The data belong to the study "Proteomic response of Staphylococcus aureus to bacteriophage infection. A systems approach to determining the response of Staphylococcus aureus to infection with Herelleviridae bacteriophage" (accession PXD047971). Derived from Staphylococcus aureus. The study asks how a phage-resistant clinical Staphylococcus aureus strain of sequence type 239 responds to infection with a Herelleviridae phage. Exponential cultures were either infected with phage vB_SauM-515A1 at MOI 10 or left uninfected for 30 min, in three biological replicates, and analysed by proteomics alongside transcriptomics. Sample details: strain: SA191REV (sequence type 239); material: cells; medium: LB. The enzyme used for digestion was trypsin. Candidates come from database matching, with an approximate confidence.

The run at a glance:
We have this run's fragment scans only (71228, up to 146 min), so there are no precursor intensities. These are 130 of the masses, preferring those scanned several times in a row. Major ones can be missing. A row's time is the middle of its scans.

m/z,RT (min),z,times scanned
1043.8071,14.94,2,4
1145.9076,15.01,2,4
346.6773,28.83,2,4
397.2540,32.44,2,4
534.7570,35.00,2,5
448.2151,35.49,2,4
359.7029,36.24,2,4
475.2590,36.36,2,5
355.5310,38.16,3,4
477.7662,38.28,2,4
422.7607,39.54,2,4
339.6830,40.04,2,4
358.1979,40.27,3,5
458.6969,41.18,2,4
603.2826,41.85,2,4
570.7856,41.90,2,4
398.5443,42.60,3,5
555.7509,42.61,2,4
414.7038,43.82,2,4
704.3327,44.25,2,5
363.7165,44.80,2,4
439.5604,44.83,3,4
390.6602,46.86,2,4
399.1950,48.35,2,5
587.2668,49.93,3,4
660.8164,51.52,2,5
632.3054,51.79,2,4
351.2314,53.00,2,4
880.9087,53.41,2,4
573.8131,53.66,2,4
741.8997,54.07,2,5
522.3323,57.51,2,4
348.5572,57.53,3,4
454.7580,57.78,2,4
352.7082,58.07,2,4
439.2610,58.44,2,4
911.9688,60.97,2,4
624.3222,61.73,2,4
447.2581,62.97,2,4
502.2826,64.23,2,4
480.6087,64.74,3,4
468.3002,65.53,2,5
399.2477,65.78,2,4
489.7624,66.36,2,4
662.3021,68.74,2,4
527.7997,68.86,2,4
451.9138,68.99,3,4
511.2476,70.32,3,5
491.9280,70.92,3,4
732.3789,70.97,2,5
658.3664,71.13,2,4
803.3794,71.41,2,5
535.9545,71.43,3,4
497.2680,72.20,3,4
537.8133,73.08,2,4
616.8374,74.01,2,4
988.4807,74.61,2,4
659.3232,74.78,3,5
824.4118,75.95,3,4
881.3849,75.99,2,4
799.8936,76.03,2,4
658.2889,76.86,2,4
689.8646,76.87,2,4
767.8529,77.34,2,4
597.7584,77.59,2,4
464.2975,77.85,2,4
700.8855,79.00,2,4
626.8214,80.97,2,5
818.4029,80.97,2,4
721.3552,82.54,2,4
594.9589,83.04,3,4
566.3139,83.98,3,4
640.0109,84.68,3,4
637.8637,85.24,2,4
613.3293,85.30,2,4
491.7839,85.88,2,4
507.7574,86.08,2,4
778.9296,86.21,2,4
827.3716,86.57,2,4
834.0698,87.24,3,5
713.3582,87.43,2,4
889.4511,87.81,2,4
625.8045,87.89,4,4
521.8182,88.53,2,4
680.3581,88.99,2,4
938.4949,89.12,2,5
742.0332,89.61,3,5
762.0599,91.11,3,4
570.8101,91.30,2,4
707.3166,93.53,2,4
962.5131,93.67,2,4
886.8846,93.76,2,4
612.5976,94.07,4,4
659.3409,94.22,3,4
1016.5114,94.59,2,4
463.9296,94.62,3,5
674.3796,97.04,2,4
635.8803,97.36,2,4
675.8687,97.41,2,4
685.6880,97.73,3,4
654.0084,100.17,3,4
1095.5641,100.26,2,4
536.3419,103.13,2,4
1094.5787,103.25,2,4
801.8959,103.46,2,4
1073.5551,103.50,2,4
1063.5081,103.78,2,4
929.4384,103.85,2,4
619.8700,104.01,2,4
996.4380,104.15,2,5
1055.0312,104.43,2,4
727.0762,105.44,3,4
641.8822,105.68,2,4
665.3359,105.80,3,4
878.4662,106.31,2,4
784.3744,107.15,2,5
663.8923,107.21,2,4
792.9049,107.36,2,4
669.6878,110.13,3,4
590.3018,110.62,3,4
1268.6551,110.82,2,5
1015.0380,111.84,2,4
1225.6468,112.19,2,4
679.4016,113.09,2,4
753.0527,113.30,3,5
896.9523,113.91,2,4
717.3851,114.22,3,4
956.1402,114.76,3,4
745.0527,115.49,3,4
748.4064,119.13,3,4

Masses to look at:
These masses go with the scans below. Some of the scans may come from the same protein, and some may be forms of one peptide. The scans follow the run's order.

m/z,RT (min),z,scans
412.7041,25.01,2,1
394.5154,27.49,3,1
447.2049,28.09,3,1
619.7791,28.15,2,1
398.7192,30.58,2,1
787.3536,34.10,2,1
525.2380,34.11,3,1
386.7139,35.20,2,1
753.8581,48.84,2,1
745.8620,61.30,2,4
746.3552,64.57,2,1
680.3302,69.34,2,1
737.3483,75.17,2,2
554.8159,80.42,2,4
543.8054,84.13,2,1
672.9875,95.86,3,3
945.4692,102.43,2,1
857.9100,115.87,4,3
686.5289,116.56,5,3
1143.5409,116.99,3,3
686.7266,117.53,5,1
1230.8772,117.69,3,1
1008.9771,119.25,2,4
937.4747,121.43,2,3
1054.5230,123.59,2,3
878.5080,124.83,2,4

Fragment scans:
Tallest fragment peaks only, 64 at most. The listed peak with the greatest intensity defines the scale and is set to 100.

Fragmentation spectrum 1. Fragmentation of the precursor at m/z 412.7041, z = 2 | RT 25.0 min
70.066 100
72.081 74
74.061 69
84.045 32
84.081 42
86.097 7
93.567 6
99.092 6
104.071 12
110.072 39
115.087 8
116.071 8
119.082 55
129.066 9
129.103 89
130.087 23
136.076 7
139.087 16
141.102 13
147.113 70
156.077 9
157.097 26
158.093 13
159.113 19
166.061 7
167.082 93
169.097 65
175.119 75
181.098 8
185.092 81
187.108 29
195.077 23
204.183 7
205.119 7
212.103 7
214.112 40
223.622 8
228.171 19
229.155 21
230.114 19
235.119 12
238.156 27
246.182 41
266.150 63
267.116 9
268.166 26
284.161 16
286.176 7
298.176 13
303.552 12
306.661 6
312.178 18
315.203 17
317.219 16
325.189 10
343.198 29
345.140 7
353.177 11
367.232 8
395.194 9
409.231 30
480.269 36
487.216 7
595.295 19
What each peak is: 175.119 [y1]; 312.178 [y2]; 409.231 [y3]; 480.269 [y4]; 595.295 [y5]; 230.114 [b2]; 345.140 [b3]; 158.093 [y1-17]; 353.177 [y6-18^2]; 212.103 [b2-18]; 74.061 [a1]; 70.066 [imm. P]; 84.045 [imm. Q-17]; 110.072 [imm. H]
What it could be:
1) TQDAPHR [probable, 95%]
Protein: Glyceraldehyde-3-phosphate dehydrogenase (gapA, P0A038)

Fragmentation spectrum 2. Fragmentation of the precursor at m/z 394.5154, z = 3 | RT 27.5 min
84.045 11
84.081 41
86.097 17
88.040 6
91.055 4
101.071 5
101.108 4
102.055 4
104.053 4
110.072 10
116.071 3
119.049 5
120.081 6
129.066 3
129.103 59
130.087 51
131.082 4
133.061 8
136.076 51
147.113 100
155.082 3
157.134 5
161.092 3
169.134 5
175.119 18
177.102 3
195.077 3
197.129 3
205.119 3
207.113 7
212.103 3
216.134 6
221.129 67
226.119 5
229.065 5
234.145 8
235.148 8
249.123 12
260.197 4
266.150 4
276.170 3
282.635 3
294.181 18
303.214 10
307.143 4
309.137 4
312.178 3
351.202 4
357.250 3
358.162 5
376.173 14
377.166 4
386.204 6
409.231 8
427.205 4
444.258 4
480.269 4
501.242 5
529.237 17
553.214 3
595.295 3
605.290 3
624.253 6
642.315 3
What each peak is: 175.119 [y1]; 312.178 [y2]; 409.231 [y3]; 205.119 [y3^2]; 480.269 [y4]; 595.295 [y5]; 88.040 [a1]; 84.045 [imm. Q-17]; 101.071 [imm. Q]; 110.072 [imm. H]
What it could be:
1) DQNTQDAPHR [possible, 45%]
Protein: Glyceraldehyde-3-phosphate dehydrogenase (gapA, P0A038), if the peptide is right

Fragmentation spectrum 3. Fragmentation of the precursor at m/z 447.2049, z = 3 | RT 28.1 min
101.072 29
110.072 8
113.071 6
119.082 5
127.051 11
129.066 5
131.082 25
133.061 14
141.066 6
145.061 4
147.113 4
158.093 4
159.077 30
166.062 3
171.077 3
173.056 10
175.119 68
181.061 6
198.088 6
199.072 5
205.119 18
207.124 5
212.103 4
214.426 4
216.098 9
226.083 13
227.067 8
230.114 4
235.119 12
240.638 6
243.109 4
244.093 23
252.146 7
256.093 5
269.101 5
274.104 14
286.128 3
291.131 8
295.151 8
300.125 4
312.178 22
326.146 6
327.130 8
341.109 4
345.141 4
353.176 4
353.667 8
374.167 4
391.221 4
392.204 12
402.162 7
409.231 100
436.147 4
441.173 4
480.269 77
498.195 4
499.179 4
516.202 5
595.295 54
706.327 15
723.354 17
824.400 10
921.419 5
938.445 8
Against scan 1, this peptide measures about 515.20 Da heavier. Shared peaks include that scan's y1, y2, y3, y4 and y5.
What each peak is: 175.119 [y1]; 312.178 [y2]; 409.231 [y3]; 205.119 [y3^2]; 480.269 [y4]; 240.638 [y4^2]; 595.295 [y5]; 723.354 [y6]; 824.400 [y7]; 938.445 [y8]; 159.077 [b2]; 274.104 [b3]; 402.162 [b4]; 516.202 [b5]; 158.093 [y1-17]; 295.151 [y2-17]; 391.221 [y3-18]; 392.204 [y3-17]; 706.327 [y6-17]; 353.176 [y6-18^2]; 353.667 [y6-17^2]; 921.419 [y8-17]; 141.066 [b2-18]; 256.093 [b3-18]; 498.195 [b5-18]; 499.179 [b5-17]; 131.082 [a2]; 374.167 [a4]; 145.061 [internal-GD-28]; 173.056 [internal-GD]; 198.088 [internal-NT-18]; 207.124 [internal-PH-28]; 212.103 [internal-TQ-18]; 216.098 [internal-NT]; 230.114 [internal-TQ]; 235.119 [internal-PH]; 243.109 [internal-QN]; 244.093 [internal-DQ]; 327.130 [internal-TQD-18]; 345.141 [internal-TQD]; 101.072 [imm. Q]; 110.072 [imm. H]
What it could be:
1) TGDQNTQDAPHR [confident, 99%]
Protein: Glyceraldehyde-3-phosphate dehydrogenase (gapA, P0A038)

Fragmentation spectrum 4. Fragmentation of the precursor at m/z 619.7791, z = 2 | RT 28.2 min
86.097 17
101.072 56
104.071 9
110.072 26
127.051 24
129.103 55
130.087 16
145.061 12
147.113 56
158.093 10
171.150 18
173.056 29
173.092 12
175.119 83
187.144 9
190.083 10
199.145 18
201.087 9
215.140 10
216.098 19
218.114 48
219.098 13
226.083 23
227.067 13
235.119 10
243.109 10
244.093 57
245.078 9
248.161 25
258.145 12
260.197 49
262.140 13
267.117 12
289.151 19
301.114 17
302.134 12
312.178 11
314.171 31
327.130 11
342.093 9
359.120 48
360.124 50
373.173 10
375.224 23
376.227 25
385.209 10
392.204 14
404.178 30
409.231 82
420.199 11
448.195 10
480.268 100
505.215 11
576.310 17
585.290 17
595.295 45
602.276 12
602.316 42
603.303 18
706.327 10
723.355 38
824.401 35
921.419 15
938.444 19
Against scan 3, the neutral mass is about 101.05 Da lighter. Shared peaks include that scan's y1, y2, y3, y4, y5, y6, y7 and y8. Moved by the same mass: scan 3's b3 to 173.056 (b2 here), b4 to 301.114 (b3 here).
What each peak is: 175.119 [y1]; 312.178 [y2]; 409.231 [y3]; 480.268 [y4]; 595.295 [y5]; 723.355 [y6]; 824.401 [y7]; 938.444 [y8]; 173.056 [b2]; 301.114 [b3]; 158.093 [y1-17]; 392.204 [y3-17]; 706.327 [y6-17]; 921.419 [y8-17]; 145.061 [a2]; 101.072 [imm. Q]; 110.072 [imm. H]
What it could be:
1) GDQNTQDAPHR [confident, 99%]
Protein: Glyceraldehyde-3-phosphate dehydrogenase (gapA, P0A038)

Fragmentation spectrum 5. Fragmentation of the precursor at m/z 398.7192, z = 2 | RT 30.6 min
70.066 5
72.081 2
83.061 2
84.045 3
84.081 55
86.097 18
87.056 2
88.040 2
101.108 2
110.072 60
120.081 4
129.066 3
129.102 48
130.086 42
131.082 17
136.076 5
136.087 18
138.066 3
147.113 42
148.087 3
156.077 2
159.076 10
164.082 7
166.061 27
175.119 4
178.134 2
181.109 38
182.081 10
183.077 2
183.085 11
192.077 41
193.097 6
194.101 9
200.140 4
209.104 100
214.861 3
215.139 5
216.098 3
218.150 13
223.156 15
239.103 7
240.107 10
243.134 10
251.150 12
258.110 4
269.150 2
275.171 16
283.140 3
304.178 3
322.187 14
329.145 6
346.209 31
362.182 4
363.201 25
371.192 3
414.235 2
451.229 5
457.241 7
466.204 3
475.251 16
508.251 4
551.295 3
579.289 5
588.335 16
What each peak is: 147.113 [y1]; 218.150 [y2]; 275.171 [y3]; 346.209 [y4]; 475.251 [y5]; 588.335 [y6]; 363.201 [y7^2]; 209.104 [b2]; 322.187 [b3]; 451.229 [b4]; 579.289 [b6]; 129.102 [y1-18]; 130.086 [y1-17]; 200.140 [y2-18]; 457.241 [y5-18]; 304.178 [b3-18]; 181.109 [a2]; 551.295 [a6]; 129.066 [internal-AG]; 215.139 [internal-IE-28]; 223.156 [internal-HI-28]; 243.134 [internal-IE]; 251.150 [internal-HI]; 258.110 [internal-EAG]; 329.145 [internal-EAGA]; 371.192 [internal-IEAG]; 84.045 [imm. E-18]; 84.081 [imm. K-17]; 86.097 [imm. L/I]; 101.108 [imm. K]; 110.072 [imm. H]
What it could be:
1) AHIEAGAK [confident, 99%]
Protein: Glyceraldehyde-3-phosphate dehydrogenase (gapA, P0A038)

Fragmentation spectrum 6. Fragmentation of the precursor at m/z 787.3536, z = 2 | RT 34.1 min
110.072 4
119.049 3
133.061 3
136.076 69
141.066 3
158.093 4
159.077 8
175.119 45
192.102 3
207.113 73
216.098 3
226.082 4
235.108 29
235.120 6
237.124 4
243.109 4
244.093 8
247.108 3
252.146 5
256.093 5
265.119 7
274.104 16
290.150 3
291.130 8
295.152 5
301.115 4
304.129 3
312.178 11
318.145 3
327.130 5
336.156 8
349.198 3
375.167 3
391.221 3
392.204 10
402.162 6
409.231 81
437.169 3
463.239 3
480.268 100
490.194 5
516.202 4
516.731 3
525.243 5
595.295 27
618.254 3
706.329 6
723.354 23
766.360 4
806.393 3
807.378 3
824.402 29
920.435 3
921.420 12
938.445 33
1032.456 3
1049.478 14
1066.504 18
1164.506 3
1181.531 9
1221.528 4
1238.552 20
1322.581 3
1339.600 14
Compared with scan 3, this peptide measures about 234.10 Da heavier. Shared peaks include that scan's y1, y2, y3, y4, y5, y6, y7 and y8.
What each peak is: 175.119 [y1]; 312.178 [y2]; 409.231 [y3]; 480.268 [y4]; 595.295 [y5]; 723.354 [y6]; 824.402 [y7]; 938.445 [y8]; 1066.504 [y9]; 1181.531 [y10]; 1238.552 [y11]; 1339.600 [y12]; 235.108 [b2]; 336.156 [b3]; 158.093 [y1-17]; 295.152 [y2-17]; 391.221 [y3-18]; 392.204 [y3-17]; 463.239 [y4-17]; 706.329 [y6-17]; 806.393 [y7-18]; 807.378 [y7-17]; 920.435 [y8-18]; 921.420 [y8-17]; 1049.478 [y9-17]; 525.243 [y9-17^2]; 1164.506 [y10-17]; 1221.528 [y11-17]; 1322.581 [y12-17]; 318.145 [b3-18]; 375.167 [b4-18]; 490.194 [b5-18]; 618.254 [b6-18]; 207.113 [a2]; 141.066 [internal-TG-18]; 159.077 [internal-TG]; 216.098 [internal-NT]; 235.120 [internal-PH]; 237.124 [internal-YT-28]; 243.109 [internal-QN]; 244.093 [internal-DQ]; 247.108 [internal-YT-18]; 256.093 [internal-TGD-18]; 265.119 [internal-YT]; 274.104 [internal-TGD]; 301.115 [internal-GDQ]; 402.162 [internal-TGDQ]; 437.169 [internal-YTGD]; 110.072 [imm. H]; 136.076 [imm. Y]
What it could be:
1) AYTGDQNTQDAPHR [confident, 99%]
Protein: Glyceraldehyde-3-phosphate dehydrogenase (gapA, P0A038)

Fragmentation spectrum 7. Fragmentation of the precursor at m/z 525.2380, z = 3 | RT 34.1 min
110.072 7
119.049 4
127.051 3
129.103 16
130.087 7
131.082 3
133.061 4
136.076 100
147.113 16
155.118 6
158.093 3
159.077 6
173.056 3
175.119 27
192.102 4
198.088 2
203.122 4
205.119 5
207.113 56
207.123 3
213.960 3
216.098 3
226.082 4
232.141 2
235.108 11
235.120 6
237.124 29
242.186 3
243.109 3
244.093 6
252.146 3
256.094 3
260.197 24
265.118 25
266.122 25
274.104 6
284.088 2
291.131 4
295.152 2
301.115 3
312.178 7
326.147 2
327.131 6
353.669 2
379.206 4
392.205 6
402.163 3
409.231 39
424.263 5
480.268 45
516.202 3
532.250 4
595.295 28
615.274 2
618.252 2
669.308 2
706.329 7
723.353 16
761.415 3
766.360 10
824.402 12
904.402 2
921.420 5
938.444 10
Same neutral mass as scan 6, in a different charge state and at about the same time. Recurring here: that scan's y1, y2, y3, y4, y5, y6, y7 and y8.
What each peak is: 175.119 [y1]; 312.178 [y2]; 409.231 [y3]; 205.119 [y3^2]; 480.268 [y4]; 595.295 [y5]; 723.353 [y6]; 824.402 [y7]; 938.444 [y8]; 235.108 [b2]; 158.093 [y1-17]; 295.152 [y2-17]; 392.205 [y3-17]; 706.329 [y6-17]; 353.669 [y6-17^2]; 921.420 [y8-17]; 618.252 [b6-18]; 207.113 [a2]; 131.082 [internal-TG-28]; 159.077 [internal-TG]; 173.056 [internal-GD]; 198.088 [internal-NT-18]; 207.123 [internal-PH-28]; 216.098 [internal-NT]; 235.120 [internal-PH]; 237.124 [internal-YT-28]; 243.109 [internal-QN]; 244.093 [internal-DQ]; 256.094 [internal-TGD-18]; 265.118 [internal-YT]; 274.104 [internal-TGD]; 301.115 [internal-GDQ]; 402.163 [internal-TGDQ]; 110.072 [imm. H]; 136.076 [imm. Y]
What it could be:
1) AYTGDQNTQDAPHR [confident, 99%]
Protein: Glyceraldehyde-3-phosphate dehydrogenase (gapA, P0A038)

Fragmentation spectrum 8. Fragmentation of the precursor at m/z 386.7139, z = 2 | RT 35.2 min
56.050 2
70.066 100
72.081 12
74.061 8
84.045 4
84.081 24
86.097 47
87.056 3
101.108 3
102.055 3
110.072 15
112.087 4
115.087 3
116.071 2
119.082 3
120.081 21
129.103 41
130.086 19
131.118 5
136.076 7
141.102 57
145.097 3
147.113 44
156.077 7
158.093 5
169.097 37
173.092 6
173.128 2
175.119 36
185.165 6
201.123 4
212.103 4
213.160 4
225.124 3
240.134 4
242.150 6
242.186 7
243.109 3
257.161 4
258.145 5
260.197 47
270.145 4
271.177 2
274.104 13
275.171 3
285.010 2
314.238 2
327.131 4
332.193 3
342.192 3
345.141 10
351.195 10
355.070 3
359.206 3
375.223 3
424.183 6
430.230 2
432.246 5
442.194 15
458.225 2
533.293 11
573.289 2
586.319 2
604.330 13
What each peak is: 147.113 [y1]; 260.197 [y2]; 375.223 [y3]; 432.246 [y4]; 533.293 [y5]; 604.330 [y6]; 351.195 [y7^2]; 169.097 [b2]; 240.134 [b3]; 129.103 [y1-18]; 130.086 [y1-17]; 242.186 [y2-18]; 258.145 [y5-18^2]; 586.319 [y6-18]; 342.192 [y7-18^2]; 141.102 [a2]; 145.097 [internal-AT-28]; 173.092 [internal-AT]; 270.145 [internal-PAT]; 274.104 [internal-TGD]; 345.141 [internal-ATGD]; 442.194 [internal-PATGD]; 70.066 [imm. P]; 74.061 [imm. T]; 84.081 [imm. K-17]; 86.097 [imm. L/I]; 101.108 [imm. K]
What it could be:
1) APATGDLK [confident, 99%]
Protein: Glyceraldehyde-3-phosphate dehydrogenase (gapA, P0A038)

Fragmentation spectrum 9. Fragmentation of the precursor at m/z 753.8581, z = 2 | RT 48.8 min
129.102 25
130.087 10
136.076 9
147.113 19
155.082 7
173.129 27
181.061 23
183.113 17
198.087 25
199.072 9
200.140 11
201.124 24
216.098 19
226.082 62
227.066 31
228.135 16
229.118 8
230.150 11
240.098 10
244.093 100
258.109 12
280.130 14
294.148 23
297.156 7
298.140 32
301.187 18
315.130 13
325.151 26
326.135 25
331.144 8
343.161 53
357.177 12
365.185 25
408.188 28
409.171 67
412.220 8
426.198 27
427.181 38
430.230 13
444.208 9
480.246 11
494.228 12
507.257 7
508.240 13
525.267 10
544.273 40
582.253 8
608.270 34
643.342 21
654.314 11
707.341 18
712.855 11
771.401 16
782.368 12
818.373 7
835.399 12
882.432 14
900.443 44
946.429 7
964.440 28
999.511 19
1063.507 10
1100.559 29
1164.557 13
What each peak is: 147.113 [y1]; 294.148 [y2]; 365.185 [y3]; 494.228 [y4]; 608.270 [y5]; 707.341 [y6]; 835.399 [y7]; 964.440 [y8]; 1063.507 [y9]; 1164.557 [y10]; 244.093 [b2]; 343.161 [b3]; 444.208 [b4]; 129.102 [y1-18]; 130.087 [y1-17]; 230.150 [y2-64]; 301.187 [y3-64]; 430.230 [y4-64]; 544.273 [y5-64]; 643.342 [y6-64]; 771.401 [y7-64]; 818.373 [y7-17]; 900.443 [y8-64]; 946.429 [y8-18]; 999.511 [y9-64]; 1100.559 [y10-64]; 226.082 [b2-18]; 227.066 [b2-17]; 325.151 [b3-18]; 326.135 [b3-17]; 426.198 [b4-18]; 427.181 [b4-17]; 525.267 [b5-18]; 654.314 [b6-18]; 782.368 [b7-18]; 216.098 [a2]; 173.129 [internal-VT-28]; 183.113 [internal-VT-18]; 200.140 [internal-QV-28]; 201.124 [internal-VT]; 228.135 [internal-QV]; 229.118 [internal-VE]; 240.098 [internal-EQ-18]; 258.109 [internal-EQ]; 315.130 [internal-NEA]; 357.177 [internal-VEQ]
What it could be:
1) QDVTVEQVNEAM[+15.9949]K [confident, 99%]
Protein: Glyceraldehyde-3-phosphate dehydrogenase (gapA, P0A038)

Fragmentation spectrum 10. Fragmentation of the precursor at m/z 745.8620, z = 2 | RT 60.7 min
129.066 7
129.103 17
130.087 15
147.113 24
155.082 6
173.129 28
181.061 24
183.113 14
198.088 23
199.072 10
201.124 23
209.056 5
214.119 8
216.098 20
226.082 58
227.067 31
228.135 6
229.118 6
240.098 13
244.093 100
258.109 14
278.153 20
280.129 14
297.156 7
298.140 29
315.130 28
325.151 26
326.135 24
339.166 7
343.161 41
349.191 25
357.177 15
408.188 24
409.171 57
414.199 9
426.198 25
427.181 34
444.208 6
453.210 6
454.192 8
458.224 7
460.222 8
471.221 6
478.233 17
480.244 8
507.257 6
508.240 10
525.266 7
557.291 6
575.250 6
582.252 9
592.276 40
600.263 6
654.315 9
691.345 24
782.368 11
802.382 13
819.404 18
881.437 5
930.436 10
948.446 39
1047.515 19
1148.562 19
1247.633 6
Relative to scan 9, this peptide measures about 15.99 Da lighter. Shared peaks include scan 9's b2, b3, b4 and y1. Shifted by that mass: scan 9's y2 to 278.153, y3 to 349.191, y4 to 478.233, y5 to 592.276, y6 to 691.345.
What each peak is: 147.113 [y1]; 278.153 [y2]; 349.191 [y3]; 478.233 [y4]; 592.276 [y5]; 691.345 [y6]; 819.404 [y7]; 948.446 [y8]; 1047.515 [y9]; 1148.562 [y10]; 1247.633 [y11]; 244.093 [b2]; 343.161 [b3]; 444.208 [b4]; 129.103 [y1-18]; 130.087 [y1-17]; 460.222 [y4-18]; 575.250 [y5-17]; 802.382 [y7-17]; 930.436 [y8-18]; 226.082 [b2-18]; 227.067 [b2-17]; 325.151 [b3-18]; 326.135 [b3-17]; 426.198 [b4-18]; 427.181 [b4-17]; 525.266 [b5-18]; 654.315 [b6-18]; 782.368 [b7-18]; 881.437 [b8-18]; 216.098 [a2]; 173.129 [internal-VT-28]; 183.113 [internal-VT-18]; 201.124 [internal-VT]; 214.119 [internal-VN]; 228.135 [internal-QV]; 229.118 [internal-VE]; 240.098 [internal-EQ-18]; 258.109 [internal-EQ]; 315.130 [internal-NEA]; 339.166 [internal-VEQ-18]; 357.177 [internal-VEQ]; 414.199 [internal-VNEA]; 458.224 [internal-TVEQ]; 471.221 [internal-EQVN]
What it could be:
1) QDVTVEQVNEAMK [confident, 99%]
Protein: Glyceraldehyde-3-phosphate dehydrogenase (gapA, P0A038)

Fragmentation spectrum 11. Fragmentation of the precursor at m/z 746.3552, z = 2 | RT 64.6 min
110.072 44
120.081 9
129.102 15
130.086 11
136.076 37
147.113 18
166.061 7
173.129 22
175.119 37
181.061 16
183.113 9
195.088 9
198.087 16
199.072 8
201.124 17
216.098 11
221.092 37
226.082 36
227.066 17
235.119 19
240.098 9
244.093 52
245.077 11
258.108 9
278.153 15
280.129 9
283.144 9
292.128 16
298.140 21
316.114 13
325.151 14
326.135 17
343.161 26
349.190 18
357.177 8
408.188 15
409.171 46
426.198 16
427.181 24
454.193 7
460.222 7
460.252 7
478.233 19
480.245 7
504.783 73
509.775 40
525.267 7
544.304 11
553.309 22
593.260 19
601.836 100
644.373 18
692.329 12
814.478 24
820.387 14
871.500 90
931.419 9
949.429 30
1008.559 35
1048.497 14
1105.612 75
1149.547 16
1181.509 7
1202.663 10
Compared with scan 10, this peptide measures about 0.99 Da heavier. Shared peaks include that scan's b2, b3, y1, y2, y3 and y4. Moved by the same mass: that scan's y5 to 593.260, y6 to 692.329, y7 to 820.387, y8 to 949.429, y9 to 1048.497.
What each peak is: 147.113 [y1]; 278.153 [y2]; 349.190 [y3]; 478.233 [y4]; 593.260 [y5]; 692.329 [y6]; 820.387 [y7]; 949.429 [y8]; 1048.497 [y9]; 1149.547 [y10]; 244.093 [b2]; 343.161 [b3]; 129.102 [y1-18]; 130.086 [y1-17]; 460.222 [y4-18]; 931.419 [y8-18]; 226.082 [b2-18]; 227.066 [b2-17]; 325.151 [b3-18]; 326.135 [b3-17]; 426.198 [b4-18]; 427.181 [b4-17]; 525.267 [b5-18]; 216.098 [a2]; 316.114 [internal-N[+0.9840]EA]; 357.177 [internal-VEQ]
What it could be:
1) QDVTVEQVN[+0.9840]EAMK [confident, 99%]
Protein: Glyceraldehyde-3-phosphate dehydrogenase (gapA, P0A038)

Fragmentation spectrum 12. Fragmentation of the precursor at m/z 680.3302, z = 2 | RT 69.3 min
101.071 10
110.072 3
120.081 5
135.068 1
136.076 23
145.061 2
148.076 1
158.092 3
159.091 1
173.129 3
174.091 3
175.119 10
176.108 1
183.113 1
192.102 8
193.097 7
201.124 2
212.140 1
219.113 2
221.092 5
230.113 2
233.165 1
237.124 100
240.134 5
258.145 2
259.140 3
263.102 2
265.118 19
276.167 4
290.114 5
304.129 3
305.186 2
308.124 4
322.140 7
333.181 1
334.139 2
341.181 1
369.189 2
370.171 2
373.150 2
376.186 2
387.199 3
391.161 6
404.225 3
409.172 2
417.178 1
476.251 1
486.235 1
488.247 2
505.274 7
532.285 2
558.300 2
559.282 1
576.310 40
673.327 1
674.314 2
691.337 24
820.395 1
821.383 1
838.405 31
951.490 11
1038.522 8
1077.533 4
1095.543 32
What each peak is: 175.119 [y1]; 276.167 [y2]; 404.225 [y3]; 505.274 [y4]; 576.310 [y5]; 691.337 [y6]; 838.405 [y7]; 951.490 [y8]; 476.251 [y8^2]; 1038.522 [y9]; 1095.543 [y10]; 265.118 [b2]; 322.140 [b3]; 409.172 [b4]; 158.092 [y1-17]; 259.140 [y2-17]; 387.199 [y3-17]; 488.247 [y4-17]; 558.300 [y5-18]; 559.282 [y5-17]; 673.327 [y6-18]; 674.314 [y6-17]; 820.395 [y7-18]; 821.383 [y7-17]; 1077.533 [y10-18]; 304.129 [b3-18]; 391.161 [b4-18]; 237.124 [a2]; 145.061 [internal-GS]; 173.129 [internal-SL-28]; 183.113 [internal-SL-18]; 193.097 [internal-YG-28]; 201.124 [internal-SL]; 221.092 [internal-YG]; 230.113 [internal-TQ]; 240.134 [internal-GSL-18]; 258.145 [internal-GSL]; 263.102 [internal-FD]; 290.114 [internal-YGS-18]; 308.124 [internal-YGS]; 334.139 [internal-FDA]; 376.186 [internal-LFD]; 101.071 [imm. Q]; 120.081 [imm. F]; 136.076 [imm. Y]
What it could be:
1) TYGSLFDATQTR [confident, 99%]
Protein: Glyceraldehyde-3-phosphate dehydrogenase (gapA, P0A038)

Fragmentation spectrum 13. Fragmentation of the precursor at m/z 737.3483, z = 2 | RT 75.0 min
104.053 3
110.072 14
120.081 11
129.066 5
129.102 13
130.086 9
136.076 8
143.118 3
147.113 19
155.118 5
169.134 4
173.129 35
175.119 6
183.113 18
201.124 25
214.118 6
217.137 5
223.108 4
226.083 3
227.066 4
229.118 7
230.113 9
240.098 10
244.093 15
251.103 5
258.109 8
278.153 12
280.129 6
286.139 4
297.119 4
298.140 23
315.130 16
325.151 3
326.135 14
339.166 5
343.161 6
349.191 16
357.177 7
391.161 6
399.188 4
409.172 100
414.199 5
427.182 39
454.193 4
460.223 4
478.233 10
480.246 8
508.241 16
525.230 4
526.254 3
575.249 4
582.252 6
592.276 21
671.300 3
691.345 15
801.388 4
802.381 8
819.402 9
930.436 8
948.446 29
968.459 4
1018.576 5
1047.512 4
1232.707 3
Relative to scan 10, the neutral mass is about 17.03 Da lighter. The peaks in common include scan 10's y2, y3, y4, y5, y6, y7, y8 and y9. Moved by the same mass: scan 10's b2 to 227.066, b3 to 326.135, b4 to 427.182.
What each peak is: 147.113 [y1]; 278.153 [y2]; 349.191 [y3]; 478.233 [y4]; 592.276 [y5]; 691.345 [y6]; 819.402 [y7]; 948.446 [y8]; 1047.512 [y9]; 227.066 [b2]; 326.135 [b3]; 427.182 [b4]; 526.254 [b5]; 129.102 [y1-18]; 130.086 [y1-17]; 460.223 [y4-18]; 575.249 [y5-17]; 801.388 [y7-18]; 802.381 [y7-17]; 930.436 [y8-18]; 409.172 [b4-18]; 508.241 [b5-18]; 298.140 [a3]; 399.188 [a4]; 173.129 [internal-VT-28]; 183.113 [internal-VT-18]; 201.124 [internal-VT]; 214.118 [internal-VN]; 226.083 [internal-NE-18]; 229.118 [internal-VE]; 230.113 [internal-EQ-28]; 240.098 [internal-EQ-18]; 244.093 [internal-NE]; 258.109 [internal-EQ]; 297.119 [internal-NEA-18]; 315.130 [internal-NEA]; 325.151 [internal-VNE-18]; 339.166 [internal-VEQ-18]; 343.161 [internal-VNE]; 357.177 [internal-VEQ]; 414.199 [internal-VNEA]; 104.053 [imm. M]
What it could be:
1) [-17.0265]-QDVTVEQVNEAMK [confident, 99%]
Protein: Glyceraldehyde-3-phosphate dehydrogenase (gapA, P0A038)

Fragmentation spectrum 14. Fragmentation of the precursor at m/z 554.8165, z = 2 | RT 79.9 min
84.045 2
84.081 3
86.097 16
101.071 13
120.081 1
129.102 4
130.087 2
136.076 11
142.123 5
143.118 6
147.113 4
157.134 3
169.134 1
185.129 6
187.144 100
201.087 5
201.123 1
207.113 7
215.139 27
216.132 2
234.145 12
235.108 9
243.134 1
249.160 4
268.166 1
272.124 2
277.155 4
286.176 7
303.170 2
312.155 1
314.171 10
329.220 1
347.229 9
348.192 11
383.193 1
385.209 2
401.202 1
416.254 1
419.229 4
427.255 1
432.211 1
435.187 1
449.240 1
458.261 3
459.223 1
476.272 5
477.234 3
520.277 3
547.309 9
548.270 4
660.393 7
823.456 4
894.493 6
What each peak is: 147.113 [y1]; 234.145 [y2]; 347.229 [y3]; 476.272 [y4]; 547.309 [y5]; 660.393 [y6]; 823.456 [y7]; 894.493 [y8]; 215.139 [b2]; 286.176 [b3]; 449.240 [b4]; 129.102 [y1-18]; 130.087 [y1-17]; 216.132 [y2-18]; 329.220 [y3-18]; 458.261 [y4-18]; 268.166 [b3-18]; 187.144 [a2]; 157.134 [internal-LA-28]; 185.129 [internal-LA]; 201.087 [internal-AE]; 201.123 [internal-LS]; 207.113 [internal-AY-28]; 235.108 [internal-AY]; 243.134 [internal-EL]; 249.160 [internal-YL-28]; 277.155 [internal-YL]; 314.171 [internal-LAE]; 348.192 [internal-LAY]; 401.202 [internal-AELS]; 419.229 [internal-AYLA]; 427.255 [internal-LAEL]; 477.234 [internal-YLAE]; 84.045 [imm. E-18]; 84.081 [imm. K-17]; 86.097 [imm. L/I]; 136.076 [imm. Y]
What it could be:
1) TLAYLAELSK [confident, 99%]
Protein: Glyceraldehyde-3-phosphate dehydrogenase (gapA, P0A038)

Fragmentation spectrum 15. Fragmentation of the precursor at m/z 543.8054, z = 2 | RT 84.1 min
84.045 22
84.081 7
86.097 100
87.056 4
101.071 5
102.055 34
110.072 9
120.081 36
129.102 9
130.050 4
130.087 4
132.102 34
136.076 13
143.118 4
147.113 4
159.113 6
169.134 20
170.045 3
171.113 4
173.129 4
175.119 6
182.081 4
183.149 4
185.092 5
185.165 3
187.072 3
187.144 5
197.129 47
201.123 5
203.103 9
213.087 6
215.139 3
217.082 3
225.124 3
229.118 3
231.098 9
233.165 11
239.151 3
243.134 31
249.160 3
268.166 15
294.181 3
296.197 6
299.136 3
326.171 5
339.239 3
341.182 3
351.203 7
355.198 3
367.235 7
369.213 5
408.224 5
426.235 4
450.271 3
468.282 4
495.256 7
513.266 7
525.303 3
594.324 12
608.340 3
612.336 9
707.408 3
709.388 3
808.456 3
What each peak is: 132.102 [y1]; 197.129 [b2]; 296.197 [b3]; 367.235 [b4]; 468.282 [b5]; 525.303 [b6]; 612.336 [b7]; 243.134 [y2-18]; 450.271 [b5-18]; 594.324 [b7-18]; 707.408 [b8-18]; 808.456 [b9-18]; 169.134 [a2]; 339.239 [a4]; 143.118 [internal-VA-28]; 171.113 [internal-VA]; 173.129 [internal-SL-28]; 187.144 [internal-LT-28]; 201.123 [internal-SL]; 203.103 [internal-TE-28]; 213.087 [internal-TE-18]; 215.139 [internal-LT]; 231.098 [internal-TE]; 268.166 [internal-PVA]; 369.213 [internal-PVAT]; 426.235 [internal-PVATG]; 513.266 [internal-PVATGS]; 84.045 [imm. E-18]; 86.097 [imm. L/I]; 102.055 [imm. E]
What it could be:
1) VPVATGSLTEL [confident, 99%]
Protein: Glyceraldehyde-3-phosphate dehydrogenase (gapA, P0A038)

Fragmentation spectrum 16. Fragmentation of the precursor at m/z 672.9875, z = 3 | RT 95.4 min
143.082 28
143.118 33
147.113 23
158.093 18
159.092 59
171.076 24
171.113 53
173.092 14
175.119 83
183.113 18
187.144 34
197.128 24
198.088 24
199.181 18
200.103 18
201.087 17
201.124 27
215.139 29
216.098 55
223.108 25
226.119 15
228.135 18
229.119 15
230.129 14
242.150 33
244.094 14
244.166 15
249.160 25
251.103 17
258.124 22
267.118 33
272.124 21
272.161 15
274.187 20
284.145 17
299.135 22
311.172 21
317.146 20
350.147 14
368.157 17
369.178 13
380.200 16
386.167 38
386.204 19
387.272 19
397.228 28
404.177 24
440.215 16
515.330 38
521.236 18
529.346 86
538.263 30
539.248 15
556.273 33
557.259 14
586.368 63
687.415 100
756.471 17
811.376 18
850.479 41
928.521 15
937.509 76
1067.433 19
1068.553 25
What each peak is: 175.119 [y1]; 274.187 [y2]; 387.272 [y3]; 515.330 [y4]; 586.368 [y5]; 687.415 [y6]; 850.479 [y7]; 937.509 [y8]; 1068.553 [y9]; 171.113 [b2]; 242.150 [b3]; 158.093 [y1-17]; 143.118 [a2]; 159.092 [imm. W]
What it could be:
1) VAAWYDNEMSYTAQLVR [confident, 99%]
Protein: Glyceraldehyde-3-phosphate dehydrogenase (gapA, P0A038)

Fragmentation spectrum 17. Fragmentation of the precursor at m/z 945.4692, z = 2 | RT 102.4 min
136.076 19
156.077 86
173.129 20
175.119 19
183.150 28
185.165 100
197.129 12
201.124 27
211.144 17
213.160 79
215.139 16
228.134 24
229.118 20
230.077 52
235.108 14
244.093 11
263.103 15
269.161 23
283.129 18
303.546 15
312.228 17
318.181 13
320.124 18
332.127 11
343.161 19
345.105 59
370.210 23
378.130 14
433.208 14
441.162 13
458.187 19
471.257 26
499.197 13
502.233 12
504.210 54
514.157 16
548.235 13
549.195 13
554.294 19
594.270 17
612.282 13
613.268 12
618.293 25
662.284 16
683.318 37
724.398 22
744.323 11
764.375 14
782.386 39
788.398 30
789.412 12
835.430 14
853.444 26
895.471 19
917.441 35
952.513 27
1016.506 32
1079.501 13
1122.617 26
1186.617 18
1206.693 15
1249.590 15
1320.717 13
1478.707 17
What each peak is: 156.077 [y1]; 269.161 [y2]; 370.210 [y3]; 471.257 [y4]; 618.293 [y5]; 788.398 [y7]; 917.441 [y8]; 1016.506 [y9]; 1186.617 [y11]; 213.160 [b2]; 554.294 [y5-64]; 724.398 [y7-64]; 853.444 [y8-64]; 952.513 [y9-64]; 1122.617 [y11-64]; 744.323 [b7-17]; 185.165 [a2]; 318.181 [internal-FGL]; 320.124 [internal-DFG]; 343.161 [internal-LND]; 345.105 [internal-NDD]; 378.130 [internal-DDF]; 433.208 [internal-DFGL]; 458.187 [internal-LNDD]
What it could be:
1) VLNDDFGLVEGLM[+15.9949]TTIH [confident, 99%]
Protein: Glyceraldehyde-3-phosphate dehydrogenase (gapA, P0A038)

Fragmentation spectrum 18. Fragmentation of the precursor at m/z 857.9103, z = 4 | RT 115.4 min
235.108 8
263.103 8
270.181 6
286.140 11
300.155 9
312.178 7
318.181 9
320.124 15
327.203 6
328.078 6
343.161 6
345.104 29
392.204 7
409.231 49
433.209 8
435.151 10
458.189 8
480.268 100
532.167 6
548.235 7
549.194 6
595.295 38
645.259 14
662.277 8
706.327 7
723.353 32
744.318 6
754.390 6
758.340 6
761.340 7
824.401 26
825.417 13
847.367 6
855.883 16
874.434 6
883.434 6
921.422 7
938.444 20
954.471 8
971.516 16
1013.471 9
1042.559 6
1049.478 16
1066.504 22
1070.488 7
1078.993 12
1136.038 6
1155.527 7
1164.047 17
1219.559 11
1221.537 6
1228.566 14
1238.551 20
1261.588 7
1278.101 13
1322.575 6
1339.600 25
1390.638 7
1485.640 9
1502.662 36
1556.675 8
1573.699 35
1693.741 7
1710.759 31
Against scan 6, this peptide measures about 1854.92 Da heavier. Recurring here: scan 6's y4, y5, y6, y7, y8, y9, y11 and y12.
What each peak is: 312.178 [y2]; 409.231 [y3]; 480.268 [y4]; 595.295 [y5]; 723.353 [y6]; 824.401 [y7]; 938.444 [y8]; 1066.504 [y9]; 1238.551 [y11]; 1339.600 [y12]; 1502.662 [y13]; 1573.699 [y14]; 1710.759 [y15]; 855.883 [y15^2]; 1013.471 [y18^2]; 1078.993 [y19^2]; 1164.047 [y21^2]; 1228.566 [y22^2]; 1278.101 [y23^2]; 327.203 [b3]; 761.340 [b7]; 874.434 [b8]; 392.204 [y3-17]; 706.327 [y6-17]; 921.422 [y8-17]; 1049.478 [y9-17]; 1322.575 [y12-17]; 1485.640 [y13-17]; 1556.675 [y14-17]; 1693.741 [y15-17]; 847.367 [y15-17^2]; 1070.488 [y19-17^2]; 1155.527 [y21-17^2]; 1219.559 [y22-18^2]; 744.318 [b7-17]; 235.108 [internal-AY]; 263.103 [internal-DF]; 270.181 [internal-GLV]; 286.140 [internal-VEG]; 300.155 [internal-EGL]; 318.181 [internal-FGL]; 320.124 [internal-DFG]; 343.161 [internal-LND]; 345.104 [internal-NDD]; 433.209 [internal-DFGL]; 435.151 [internal-DDFG]; 458.189 [internal-LNDD]
What it could be:
1) VLNDDFGLVEGLMTTIHAYTGDQNTQDAPHR [confident, 99%]
Protein: Glyceraldehyde-3-phosphate dehydrogenase (gapA, P0A038)

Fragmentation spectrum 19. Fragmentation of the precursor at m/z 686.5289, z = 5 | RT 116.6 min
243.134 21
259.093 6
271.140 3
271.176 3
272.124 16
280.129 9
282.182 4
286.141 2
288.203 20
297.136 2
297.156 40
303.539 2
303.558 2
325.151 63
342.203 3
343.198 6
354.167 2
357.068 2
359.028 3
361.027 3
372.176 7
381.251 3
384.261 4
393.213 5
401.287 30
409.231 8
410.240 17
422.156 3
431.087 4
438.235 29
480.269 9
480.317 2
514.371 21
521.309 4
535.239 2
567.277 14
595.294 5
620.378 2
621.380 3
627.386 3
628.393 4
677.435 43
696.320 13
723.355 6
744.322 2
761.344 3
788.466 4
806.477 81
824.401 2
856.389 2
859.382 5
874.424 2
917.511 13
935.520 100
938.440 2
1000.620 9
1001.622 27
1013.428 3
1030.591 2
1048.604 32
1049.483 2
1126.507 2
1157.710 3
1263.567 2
Same neutral mass as scan 18, at another charge. Recurring here: that scan's b7, b8, y3, y4, y5, y6, y7 and y8.
What each peak is: 409.231 [y3]; 480.269 [y4]; 595.294 [y5]; 723.355 [y6]; 824.401 [y7]; 938.440 [y8]; 761.344 [b7]; 874.424 [b8]; 1049.483 [y9-17]; 744.322 [b7-17]
What it could be:
1) VLNDDFGLVEGLMTTIHAYTGDQNTQDAPHR [probable, 90%]
Protein: Glyceraldehyde-3-phosphate dehydrogenase (gapA, P0A038)
Apparently also in the isolation window: NVGVPALVVFLNK, charge 2, m/z 685.41; its peaks: 271.140 [b3]; 521.309 [y4]; 620.378 [y5]; 1000.620 [y9]

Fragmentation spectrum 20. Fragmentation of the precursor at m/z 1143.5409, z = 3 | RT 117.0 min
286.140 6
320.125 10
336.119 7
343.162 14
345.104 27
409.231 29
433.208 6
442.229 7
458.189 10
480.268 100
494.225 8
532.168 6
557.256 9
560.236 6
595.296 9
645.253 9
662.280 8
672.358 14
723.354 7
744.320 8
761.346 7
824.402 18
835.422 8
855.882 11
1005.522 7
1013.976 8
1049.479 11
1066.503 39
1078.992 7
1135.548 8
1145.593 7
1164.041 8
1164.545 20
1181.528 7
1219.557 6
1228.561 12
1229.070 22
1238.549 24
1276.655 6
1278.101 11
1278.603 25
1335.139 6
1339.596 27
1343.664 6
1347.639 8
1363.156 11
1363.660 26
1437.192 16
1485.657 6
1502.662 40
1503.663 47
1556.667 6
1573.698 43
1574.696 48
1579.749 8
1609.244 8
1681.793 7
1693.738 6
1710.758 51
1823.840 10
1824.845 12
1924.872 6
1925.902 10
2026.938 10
The same neutral mass as scan 19, at another charge and at about the same time. The peaks in common include that scan's b7, y3, y4, y5, y6 and y7.
What each peak is: 409.231 [y3]; 480.268 [y4]; 595.296 [y5]; 723.354 [y6]; 824.402 [y7]; 1066.503 [y9]; 1181.528 [y10]; 1238.549 [y11]; 1339.596 [y12]; 1502.662 [y13]; 1573.698 [y14]; 1710.758 [y15]; 855.882 [y15^2]; 1823.840 [y16]; 1924.872 [y17]; 1078.992 [y19^2]; 1164.041 [y21^2]; 1228.561 [y22^2]; 1278.101 [y23^2]; 1363.156 [y25^2]; 442.229 [b4]; 557.256 [b5]; 761.346 [b7]; 1049.479 [y9-17]; 1556.667 [y14-17]; 1693.738 [y15-17]; 1219.557 [y22-18^2]; 744.320 [b7-17]; 286.140 [internal-VEG]; 320.125 [internal-DFG]; 343.162 [internal-LND]; 345.104 [internal-NDD]; 433.208 [internal-DFGL]; 458.189 [internal-LNDD]; 1164.545 [y21^2 M+1]; 1229.070 [y22^2 M+1]; 1278.603 [y23^2 M+1]; 1363.660 [y25^2 M+1]; 1503.663 [y13 M+1]; 1574.696 [y14 M+1]; 1824.845 [y16 M+1]
What it could be:
1) VLNDDFGLVEGLMTTIHAYTGDQNTQDAPHR [confident, 99%]
Protein: Glyceraldehyde-3-phosphate dehydrogenase (gapA, P0A038)

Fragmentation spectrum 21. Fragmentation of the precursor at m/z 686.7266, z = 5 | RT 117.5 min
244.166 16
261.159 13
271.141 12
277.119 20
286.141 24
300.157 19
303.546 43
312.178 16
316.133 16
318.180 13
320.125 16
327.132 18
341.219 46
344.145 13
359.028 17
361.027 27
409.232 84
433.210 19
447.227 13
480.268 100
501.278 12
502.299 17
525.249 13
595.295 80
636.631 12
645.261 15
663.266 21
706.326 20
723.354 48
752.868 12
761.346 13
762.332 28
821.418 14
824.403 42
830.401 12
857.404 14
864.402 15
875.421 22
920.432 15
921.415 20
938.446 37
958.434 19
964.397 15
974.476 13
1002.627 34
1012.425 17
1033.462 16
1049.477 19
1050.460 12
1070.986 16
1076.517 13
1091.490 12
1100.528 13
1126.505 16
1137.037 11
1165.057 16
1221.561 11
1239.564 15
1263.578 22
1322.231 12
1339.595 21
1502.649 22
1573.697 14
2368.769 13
Against scan 18, this peptide measures about 0.98 Da heavier. Recurring here: scan 18's y4, y5, y6, y7, y8, y12, y13 and y14. Moved by the same mass: that scan's b7 to 762.332, b8 to 875.421.
What each peak is: 312.178 [y2]; 409.232 [y3]; 480.268 [y4]; 595.295 [y5]; 723.354 [y6]; 824.403 [y7]; 938.446 [y8]; 1339.595 [y12]; 1502.649 [y13]; 1573.697 [y14]; 762.332 [b7]; 875.421 [b8]; 974.476 [b9]; 706.326 [y6-17]; 920.432 [y8-18]; 921.415 [y8-17]; 1049.477 [y9-17]; 525.249 [y9-17^2]; 857.404 [b8-18]; 286.141 [internal-VEG]; 300.157 [internal-EGL]; 318.180 [internal-FGL]; 320.125 [internal-DFG]; 344.145 [internal-LN[+0.9840]D]; 433.210 [internal-DFGL]; 447.227 [internal-LMTT]
What it could be:
1) VLN[+0.9840]DDFGLVEGLMTTIHAYTGDQNTQDAPHR [likely, 75%]
Protein: Glyceraldehyde-3-phosphate dehydrogenase (gapA, P0A038), if the peptide is right

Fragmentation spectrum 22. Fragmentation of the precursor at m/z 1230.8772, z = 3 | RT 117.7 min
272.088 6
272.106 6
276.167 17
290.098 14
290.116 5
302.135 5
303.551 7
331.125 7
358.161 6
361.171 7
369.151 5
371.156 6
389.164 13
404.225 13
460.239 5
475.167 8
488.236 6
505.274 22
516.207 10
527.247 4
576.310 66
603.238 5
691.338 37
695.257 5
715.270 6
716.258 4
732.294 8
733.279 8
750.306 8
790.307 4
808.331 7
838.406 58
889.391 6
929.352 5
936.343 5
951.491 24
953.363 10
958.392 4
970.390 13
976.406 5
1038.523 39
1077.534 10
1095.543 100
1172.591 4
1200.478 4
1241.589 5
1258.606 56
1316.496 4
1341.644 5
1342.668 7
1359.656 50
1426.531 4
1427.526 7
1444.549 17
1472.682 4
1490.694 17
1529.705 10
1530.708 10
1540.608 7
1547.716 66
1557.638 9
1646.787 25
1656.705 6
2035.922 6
Against scan 12, the neutral mass is about 2330.96 Da heavier. Recurring here: that scan's y3, y4, y5, y6, y7, y8, y9 and y10.
What each peak is: 276.167 [y2]; 404.225 [y3]; 505.274 [y4]; 576.310 [y5]; 691.338 [y6]; 838.406 [y7]; 951.491 [y8]; 1038.523 [y9]; 1095.543 [y10]; 1258.606 [y11]; 1359.656 [y12]; 1490.694 [y13]; 1547.716 [y14]; 1646.787 [y15]; 516.207 [b5]; 603.238 [b6]; 750.306 [b7]; 970.390 [b9]; 1200.478 [b11]; 1444.549 [b13]; 1557.638 [b14]; 1656.705 [b15]; 1077.534 [y10-18]; 1241.589 [y11-17]; 1341.644 [y12-18]; 1472.682 [y13-18]; 1529.705 [y14-18]; 369.151 [b4-18]; 732.294 [b7-18]; 733.279 [b7-17]; 790.307 [b8-17]; 953.363 [b9-17]; 1426.531 [b13-18]; 1427.526 [b13-17]; 1540.608 [b14-17]; 272.088 [internal-SSD-18]; 272.106 [internal-GMT-18]; 290.098 [internal-SSD]; 290.116 [internal-GMT]; 302.135 [internal-SDV]; 331.125 [internal-SNE]; 358.161 [internal-DEI]; 389.164 [internal-VSSD]; 475.167 [internal-TEDE]; 1530.708 [y14-18 M+1]
What it could be:
1) NASNESFGYTEDEIVSSDVVGMTYGSLFDATQTR [probable, 90%]
Protein: Glyceraldehyde-3-phosphate dehydrogenase (gapA, P0A038)

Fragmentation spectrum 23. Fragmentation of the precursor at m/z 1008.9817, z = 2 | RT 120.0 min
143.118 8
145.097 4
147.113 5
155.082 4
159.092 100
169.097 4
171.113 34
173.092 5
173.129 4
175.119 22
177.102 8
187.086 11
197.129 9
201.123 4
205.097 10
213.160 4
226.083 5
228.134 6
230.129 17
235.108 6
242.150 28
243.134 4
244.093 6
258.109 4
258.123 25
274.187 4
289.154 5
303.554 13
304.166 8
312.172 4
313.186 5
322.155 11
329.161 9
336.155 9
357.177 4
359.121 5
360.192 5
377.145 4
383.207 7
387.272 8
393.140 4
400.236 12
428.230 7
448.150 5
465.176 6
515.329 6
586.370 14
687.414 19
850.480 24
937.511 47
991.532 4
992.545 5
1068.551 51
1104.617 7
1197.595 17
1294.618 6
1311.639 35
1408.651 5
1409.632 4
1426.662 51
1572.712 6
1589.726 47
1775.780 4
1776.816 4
The same neutral mass as scan 16, in a different charge state, but 25 min later. Recurring here: that scan's y2, y3, y4, y5, y6, y7, y8 and y9.
What each peak is: 175.119 [y1]; 274.187 [y2]; 387.272 [y3]; 515.329 [y4]; 586.370 [y5]; 687.414 [y6]; 850.480 [y7]; 937.511 [y8]; 1068.551 [y9]; 1197.595 [y10]; 1311.639 [y11]; 1426.662 [y12]; 1589.726 [y13]; 171.113 [b2]; 242.150 [b3]; 428.230 [b4]; 1294.618 [y11-17]; 1408.651 [y12-18]; 1409.632 [y12-17]; 1572.712 [y13-17]; 143.118 [a2]; 400.236 [a4]; 145.097 [internal-TA-28]; 155.082 [internal-TA-18]; 173.092 [internal-TA]; 213.160 [internal-LV]; 226.083 [internal-NE-18]; 230.129 [internal-AW-28]; 244.093 [internal-NE]; 258.123 [internal-AW]; 313.186 [internal-AQL]; 329.161 [internal-AAW]; 336.155 [internal-YTA]; 359.121 [internal-DNE]; 393.140 [internal-YDN]; 465.176 [internal-WYD]; 159.092 [imm. W]
What it could be:
1) VAAWYDNEMSYTAQLVR [confident, 99%]
Protein: Glyceraldehyde-3-phosphate dehydrogenase (gapA, P0A038)

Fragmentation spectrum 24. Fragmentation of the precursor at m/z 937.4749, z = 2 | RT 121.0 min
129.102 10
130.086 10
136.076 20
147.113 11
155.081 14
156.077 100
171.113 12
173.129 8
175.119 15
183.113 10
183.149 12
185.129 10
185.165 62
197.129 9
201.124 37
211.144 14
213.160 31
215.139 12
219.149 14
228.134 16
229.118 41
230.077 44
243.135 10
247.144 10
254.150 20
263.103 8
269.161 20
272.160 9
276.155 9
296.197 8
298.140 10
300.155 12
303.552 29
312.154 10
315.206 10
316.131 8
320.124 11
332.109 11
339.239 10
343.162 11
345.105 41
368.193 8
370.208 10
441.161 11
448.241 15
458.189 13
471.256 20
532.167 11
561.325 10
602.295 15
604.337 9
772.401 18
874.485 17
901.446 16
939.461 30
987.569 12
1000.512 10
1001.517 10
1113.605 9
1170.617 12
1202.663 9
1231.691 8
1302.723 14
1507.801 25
Against scan 17, the neutral mass is about 15.99 Da lighter. Shared peaks include scan 17's b2, y1, y2, y3 and y4. Shifted by that mass: scan 17's y5 to 602.295, y7 to 772.401, y8 to 901.446, y9 to 1000.512, y11 to 1170.617.
What each peak is: 156.077 [y1]; 269.161 [y2]; 370.208 [y3]; 471.256 [y4]; 602.295 [y5]; 772.401 [y7]; 901.446 [y8]; 1000.512 [y9]; 1113.605 [y10]; 1170.617 [y11]; 213.160 [b2]; 185.165 [a2]; 300.155 [internal-EGL]; 320.124 [internal-DFG]; 343.162 [internal-LND]; 345.105 [internal-NDD]; 458.189 [internal-LNDD]; 1001.517 [y9 M+1]
What it could be:
1) VLNDDFGLVEGLMTTIH [confident, 99%]
Protein: Glyceraldehyde-3-phosphate dehydrogenase (gapA, P0A038)

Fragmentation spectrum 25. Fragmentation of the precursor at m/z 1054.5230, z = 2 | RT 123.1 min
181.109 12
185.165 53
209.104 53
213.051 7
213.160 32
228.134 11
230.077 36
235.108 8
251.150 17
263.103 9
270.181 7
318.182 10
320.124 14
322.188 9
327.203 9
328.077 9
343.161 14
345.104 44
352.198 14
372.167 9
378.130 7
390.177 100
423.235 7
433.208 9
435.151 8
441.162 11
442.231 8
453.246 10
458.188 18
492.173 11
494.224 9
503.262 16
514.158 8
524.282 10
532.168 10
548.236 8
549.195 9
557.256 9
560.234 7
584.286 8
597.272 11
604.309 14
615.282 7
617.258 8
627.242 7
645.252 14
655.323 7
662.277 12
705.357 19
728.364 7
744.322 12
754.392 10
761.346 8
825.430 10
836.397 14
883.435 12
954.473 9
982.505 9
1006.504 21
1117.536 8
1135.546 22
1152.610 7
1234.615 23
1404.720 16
Relative to scan 24, the neutral mass is about 234.10 Da heavier. The peaks in common include that scan's b2. Moved by the same mass: scan 24's y1 to 390.177 (y3 here), y2 to 503.262 (y4 here), y3 to 604.309 (y5 here), y4 to 705.357 (y6 here), y5 to 836.397 (y7 here).
What each peak is: 390.177 [y3]; 503.262 [y4]; 604.309 [y5]; 705.357 [y6]; 836.397 [y7]; 1006.504 [y9]; 1135.546 [y10]; 1234.615 [y11]; 1404.720 [y13]; 213.160 [b2]; 327.203 [b3]; 442.231 [b4]; 557.256 [b5]; 761.346 [b7]; 235.108 [y2-18]; 372.167 [y3-18]; 1117.536 [y10-18]; 744.322 [b7-17]; 185.165 [a2]; 181.109 [internal-HA-28]; 209.104 [internal-HA]; 228.134 [internal-LN]; 230.077 [internal-ND]; 251.150 [internal-IH]; 263.103 [internal-DF]; 270.181 [internal-GLV]; 318.182 [internal-FGL]; 320.124 [internal-DFG]; 322.188 [internal-IHA]; 343.161 [internal-LND]; 345.104 [internal-NDD]; 352.198 [internal-TIH]; 378.130 [internal-DDF]; 423.235 [internal-TIHA]; 433.208 [internal-DFGL]; 435.151 [internal-DDFG]; 453.246 [internal-TTIH]; 458.188 [internal-LNDD]; 492.173 [internal-NDDF]
What it could be:
1) VLNDDFGLVEGLMTTIHAY [confident, 99%]
Protein: Glyceraldehyde-3-phosphate dehydrogenase (gapA, P0A038)

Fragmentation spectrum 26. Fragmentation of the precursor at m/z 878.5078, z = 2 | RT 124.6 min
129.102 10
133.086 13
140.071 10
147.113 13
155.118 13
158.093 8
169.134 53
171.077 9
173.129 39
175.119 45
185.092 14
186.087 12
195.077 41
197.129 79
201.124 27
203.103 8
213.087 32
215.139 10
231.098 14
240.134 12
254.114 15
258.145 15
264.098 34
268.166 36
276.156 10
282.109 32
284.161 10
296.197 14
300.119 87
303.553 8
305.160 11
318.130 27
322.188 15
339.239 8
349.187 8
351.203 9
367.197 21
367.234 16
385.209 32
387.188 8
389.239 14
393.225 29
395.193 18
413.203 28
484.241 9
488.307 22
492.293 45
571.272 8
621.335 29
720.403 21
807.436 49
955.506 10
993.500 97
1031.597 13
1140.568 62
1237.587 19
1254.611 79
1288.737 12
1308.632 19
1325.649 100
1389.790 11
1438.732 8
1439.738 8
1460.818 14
Relative to scan 15, the neutral mass is about 669.40 Da heavier. Recurring here: that scan's b2, b3 and b4.
What each peak is: 147.113 [y1]; 276.156 [y2]; 389.239 [y3]; 488.307 [y4]; 1031.597 [y9]; 1288.737 [y12]; 1389.790 [y13]; 1460.818 [y14]; 197.129 [b2]; 296.197 [b3]; 367.234 [b4]; 955.506 [b10]; 129.102 [y1-18]; 258.145 [y2-18]; 169.134 [a2]; 339.239 [a4]
What it could be:
1) VPVATGSLTELTVVLEK [confident, 99%]
Protein: Glyceraldehyde-3-phosphate dehydrogenase (gapA, P0A038)
Apparently also in the isolation window: ETSIANFDASVEVAFR, charge 2, m/z 878.43; its peaks: 175.119 [y1]; 231.098 [b2]; 318.130 [b3]; 322.188 [y2]; 393.225 [y3]; 492.293 [y4]; 621.335 [y5]; 720.403 [y6]; 807.436 [y7]; 993.500 [y9]; 1140.568 [y10]; 1254.611 [y11]; 1325.649 [y12]; 1438.732 [y13]

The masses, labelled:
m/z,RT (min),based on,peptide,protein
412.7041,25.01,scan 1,TQDAPHR,gapA
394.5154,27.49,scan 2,DQNTQDAPHR (only a guess),"gapA, if the peptide is right"
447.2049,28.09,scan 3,TGDQNTQDAPHR,gapA
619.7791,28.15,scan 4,GDQNTQDAPHR,gapA
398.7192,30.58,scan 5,AHIEAGAK,gapA
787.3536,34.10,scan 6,AYTGDQNTQDAPHR,gapA
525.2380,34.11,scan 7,AYTGDQNTQDAPHR,gapA
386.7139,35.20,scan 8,APATGDLK,gapA
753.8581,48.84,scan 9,QDVTVEQVNEAM[+15.9949]K,gapA
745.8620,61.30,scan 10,QDVTVEQVNEAMK,gapA
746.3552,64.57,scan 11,QDVTVEQVN[+0.9840]EAMK,gapA
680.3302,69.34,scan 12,TYGSLFDATQTR,gapA
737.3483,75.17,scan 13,[-17.0265]-QDVTVEQVNEAMK,gapA
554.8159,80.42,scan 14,TLAYLAELSK,gapA
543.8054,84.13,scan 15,VPVATGSLTEL,gapA
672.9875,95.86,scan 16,VAAWYDNEMSYTAQLVR,gapA
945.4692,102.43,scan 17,VLNDDFGLVEGLM[+15.9949]TTIH,gapA
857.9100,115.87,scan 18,VLNDDFGLVEGLMTTIHAYTGDQNTQDAPHR,gapA
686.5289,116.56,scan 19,VLNDDFGLVEGLMTTIHAYTGDQNTQDAPHR,gapA
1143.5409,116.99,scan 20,VLNDDFGLVEGLMTTIHAYTGDQNTQDAPHR,gapA
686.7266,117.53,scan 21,VLN[+0.9840]DDFGLVEGLMTTIHAYTGDQNTQDAPHR (uncertain),"gapA, if the peptide is right"
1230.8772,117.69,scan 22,NASNESFGYTEDEIVSSDVVGMTYGSLFDATQTR,gapA
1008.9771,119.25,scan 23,VAAWYDNEMSYTAQLVR,gapA
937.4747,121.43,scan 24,VLNDDFGLVEGLMTTIH,gapA
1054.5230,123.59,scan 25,VLNDDFGLVEGLMTTIHAY,gapA
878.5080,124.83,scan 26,VPVATGSLTELTVVLEK,gapA

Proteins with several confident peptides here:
- Scans 1, 3, 4, 5, 6, 7, 8, 9, 10, 11, 12, 13, 14, 15, 16, 17, 18, 19, 20, 22, 23, 24, 25 and 26: 16 peptides of Glyceraldehyde-3-phosphate dehydrogenase (gapA, P0A038). These scans cover residues 108-115, 121-128, 162-192, 235-298 and 310-336 of its 336 residues. Scans 2 and 21 may belong here too.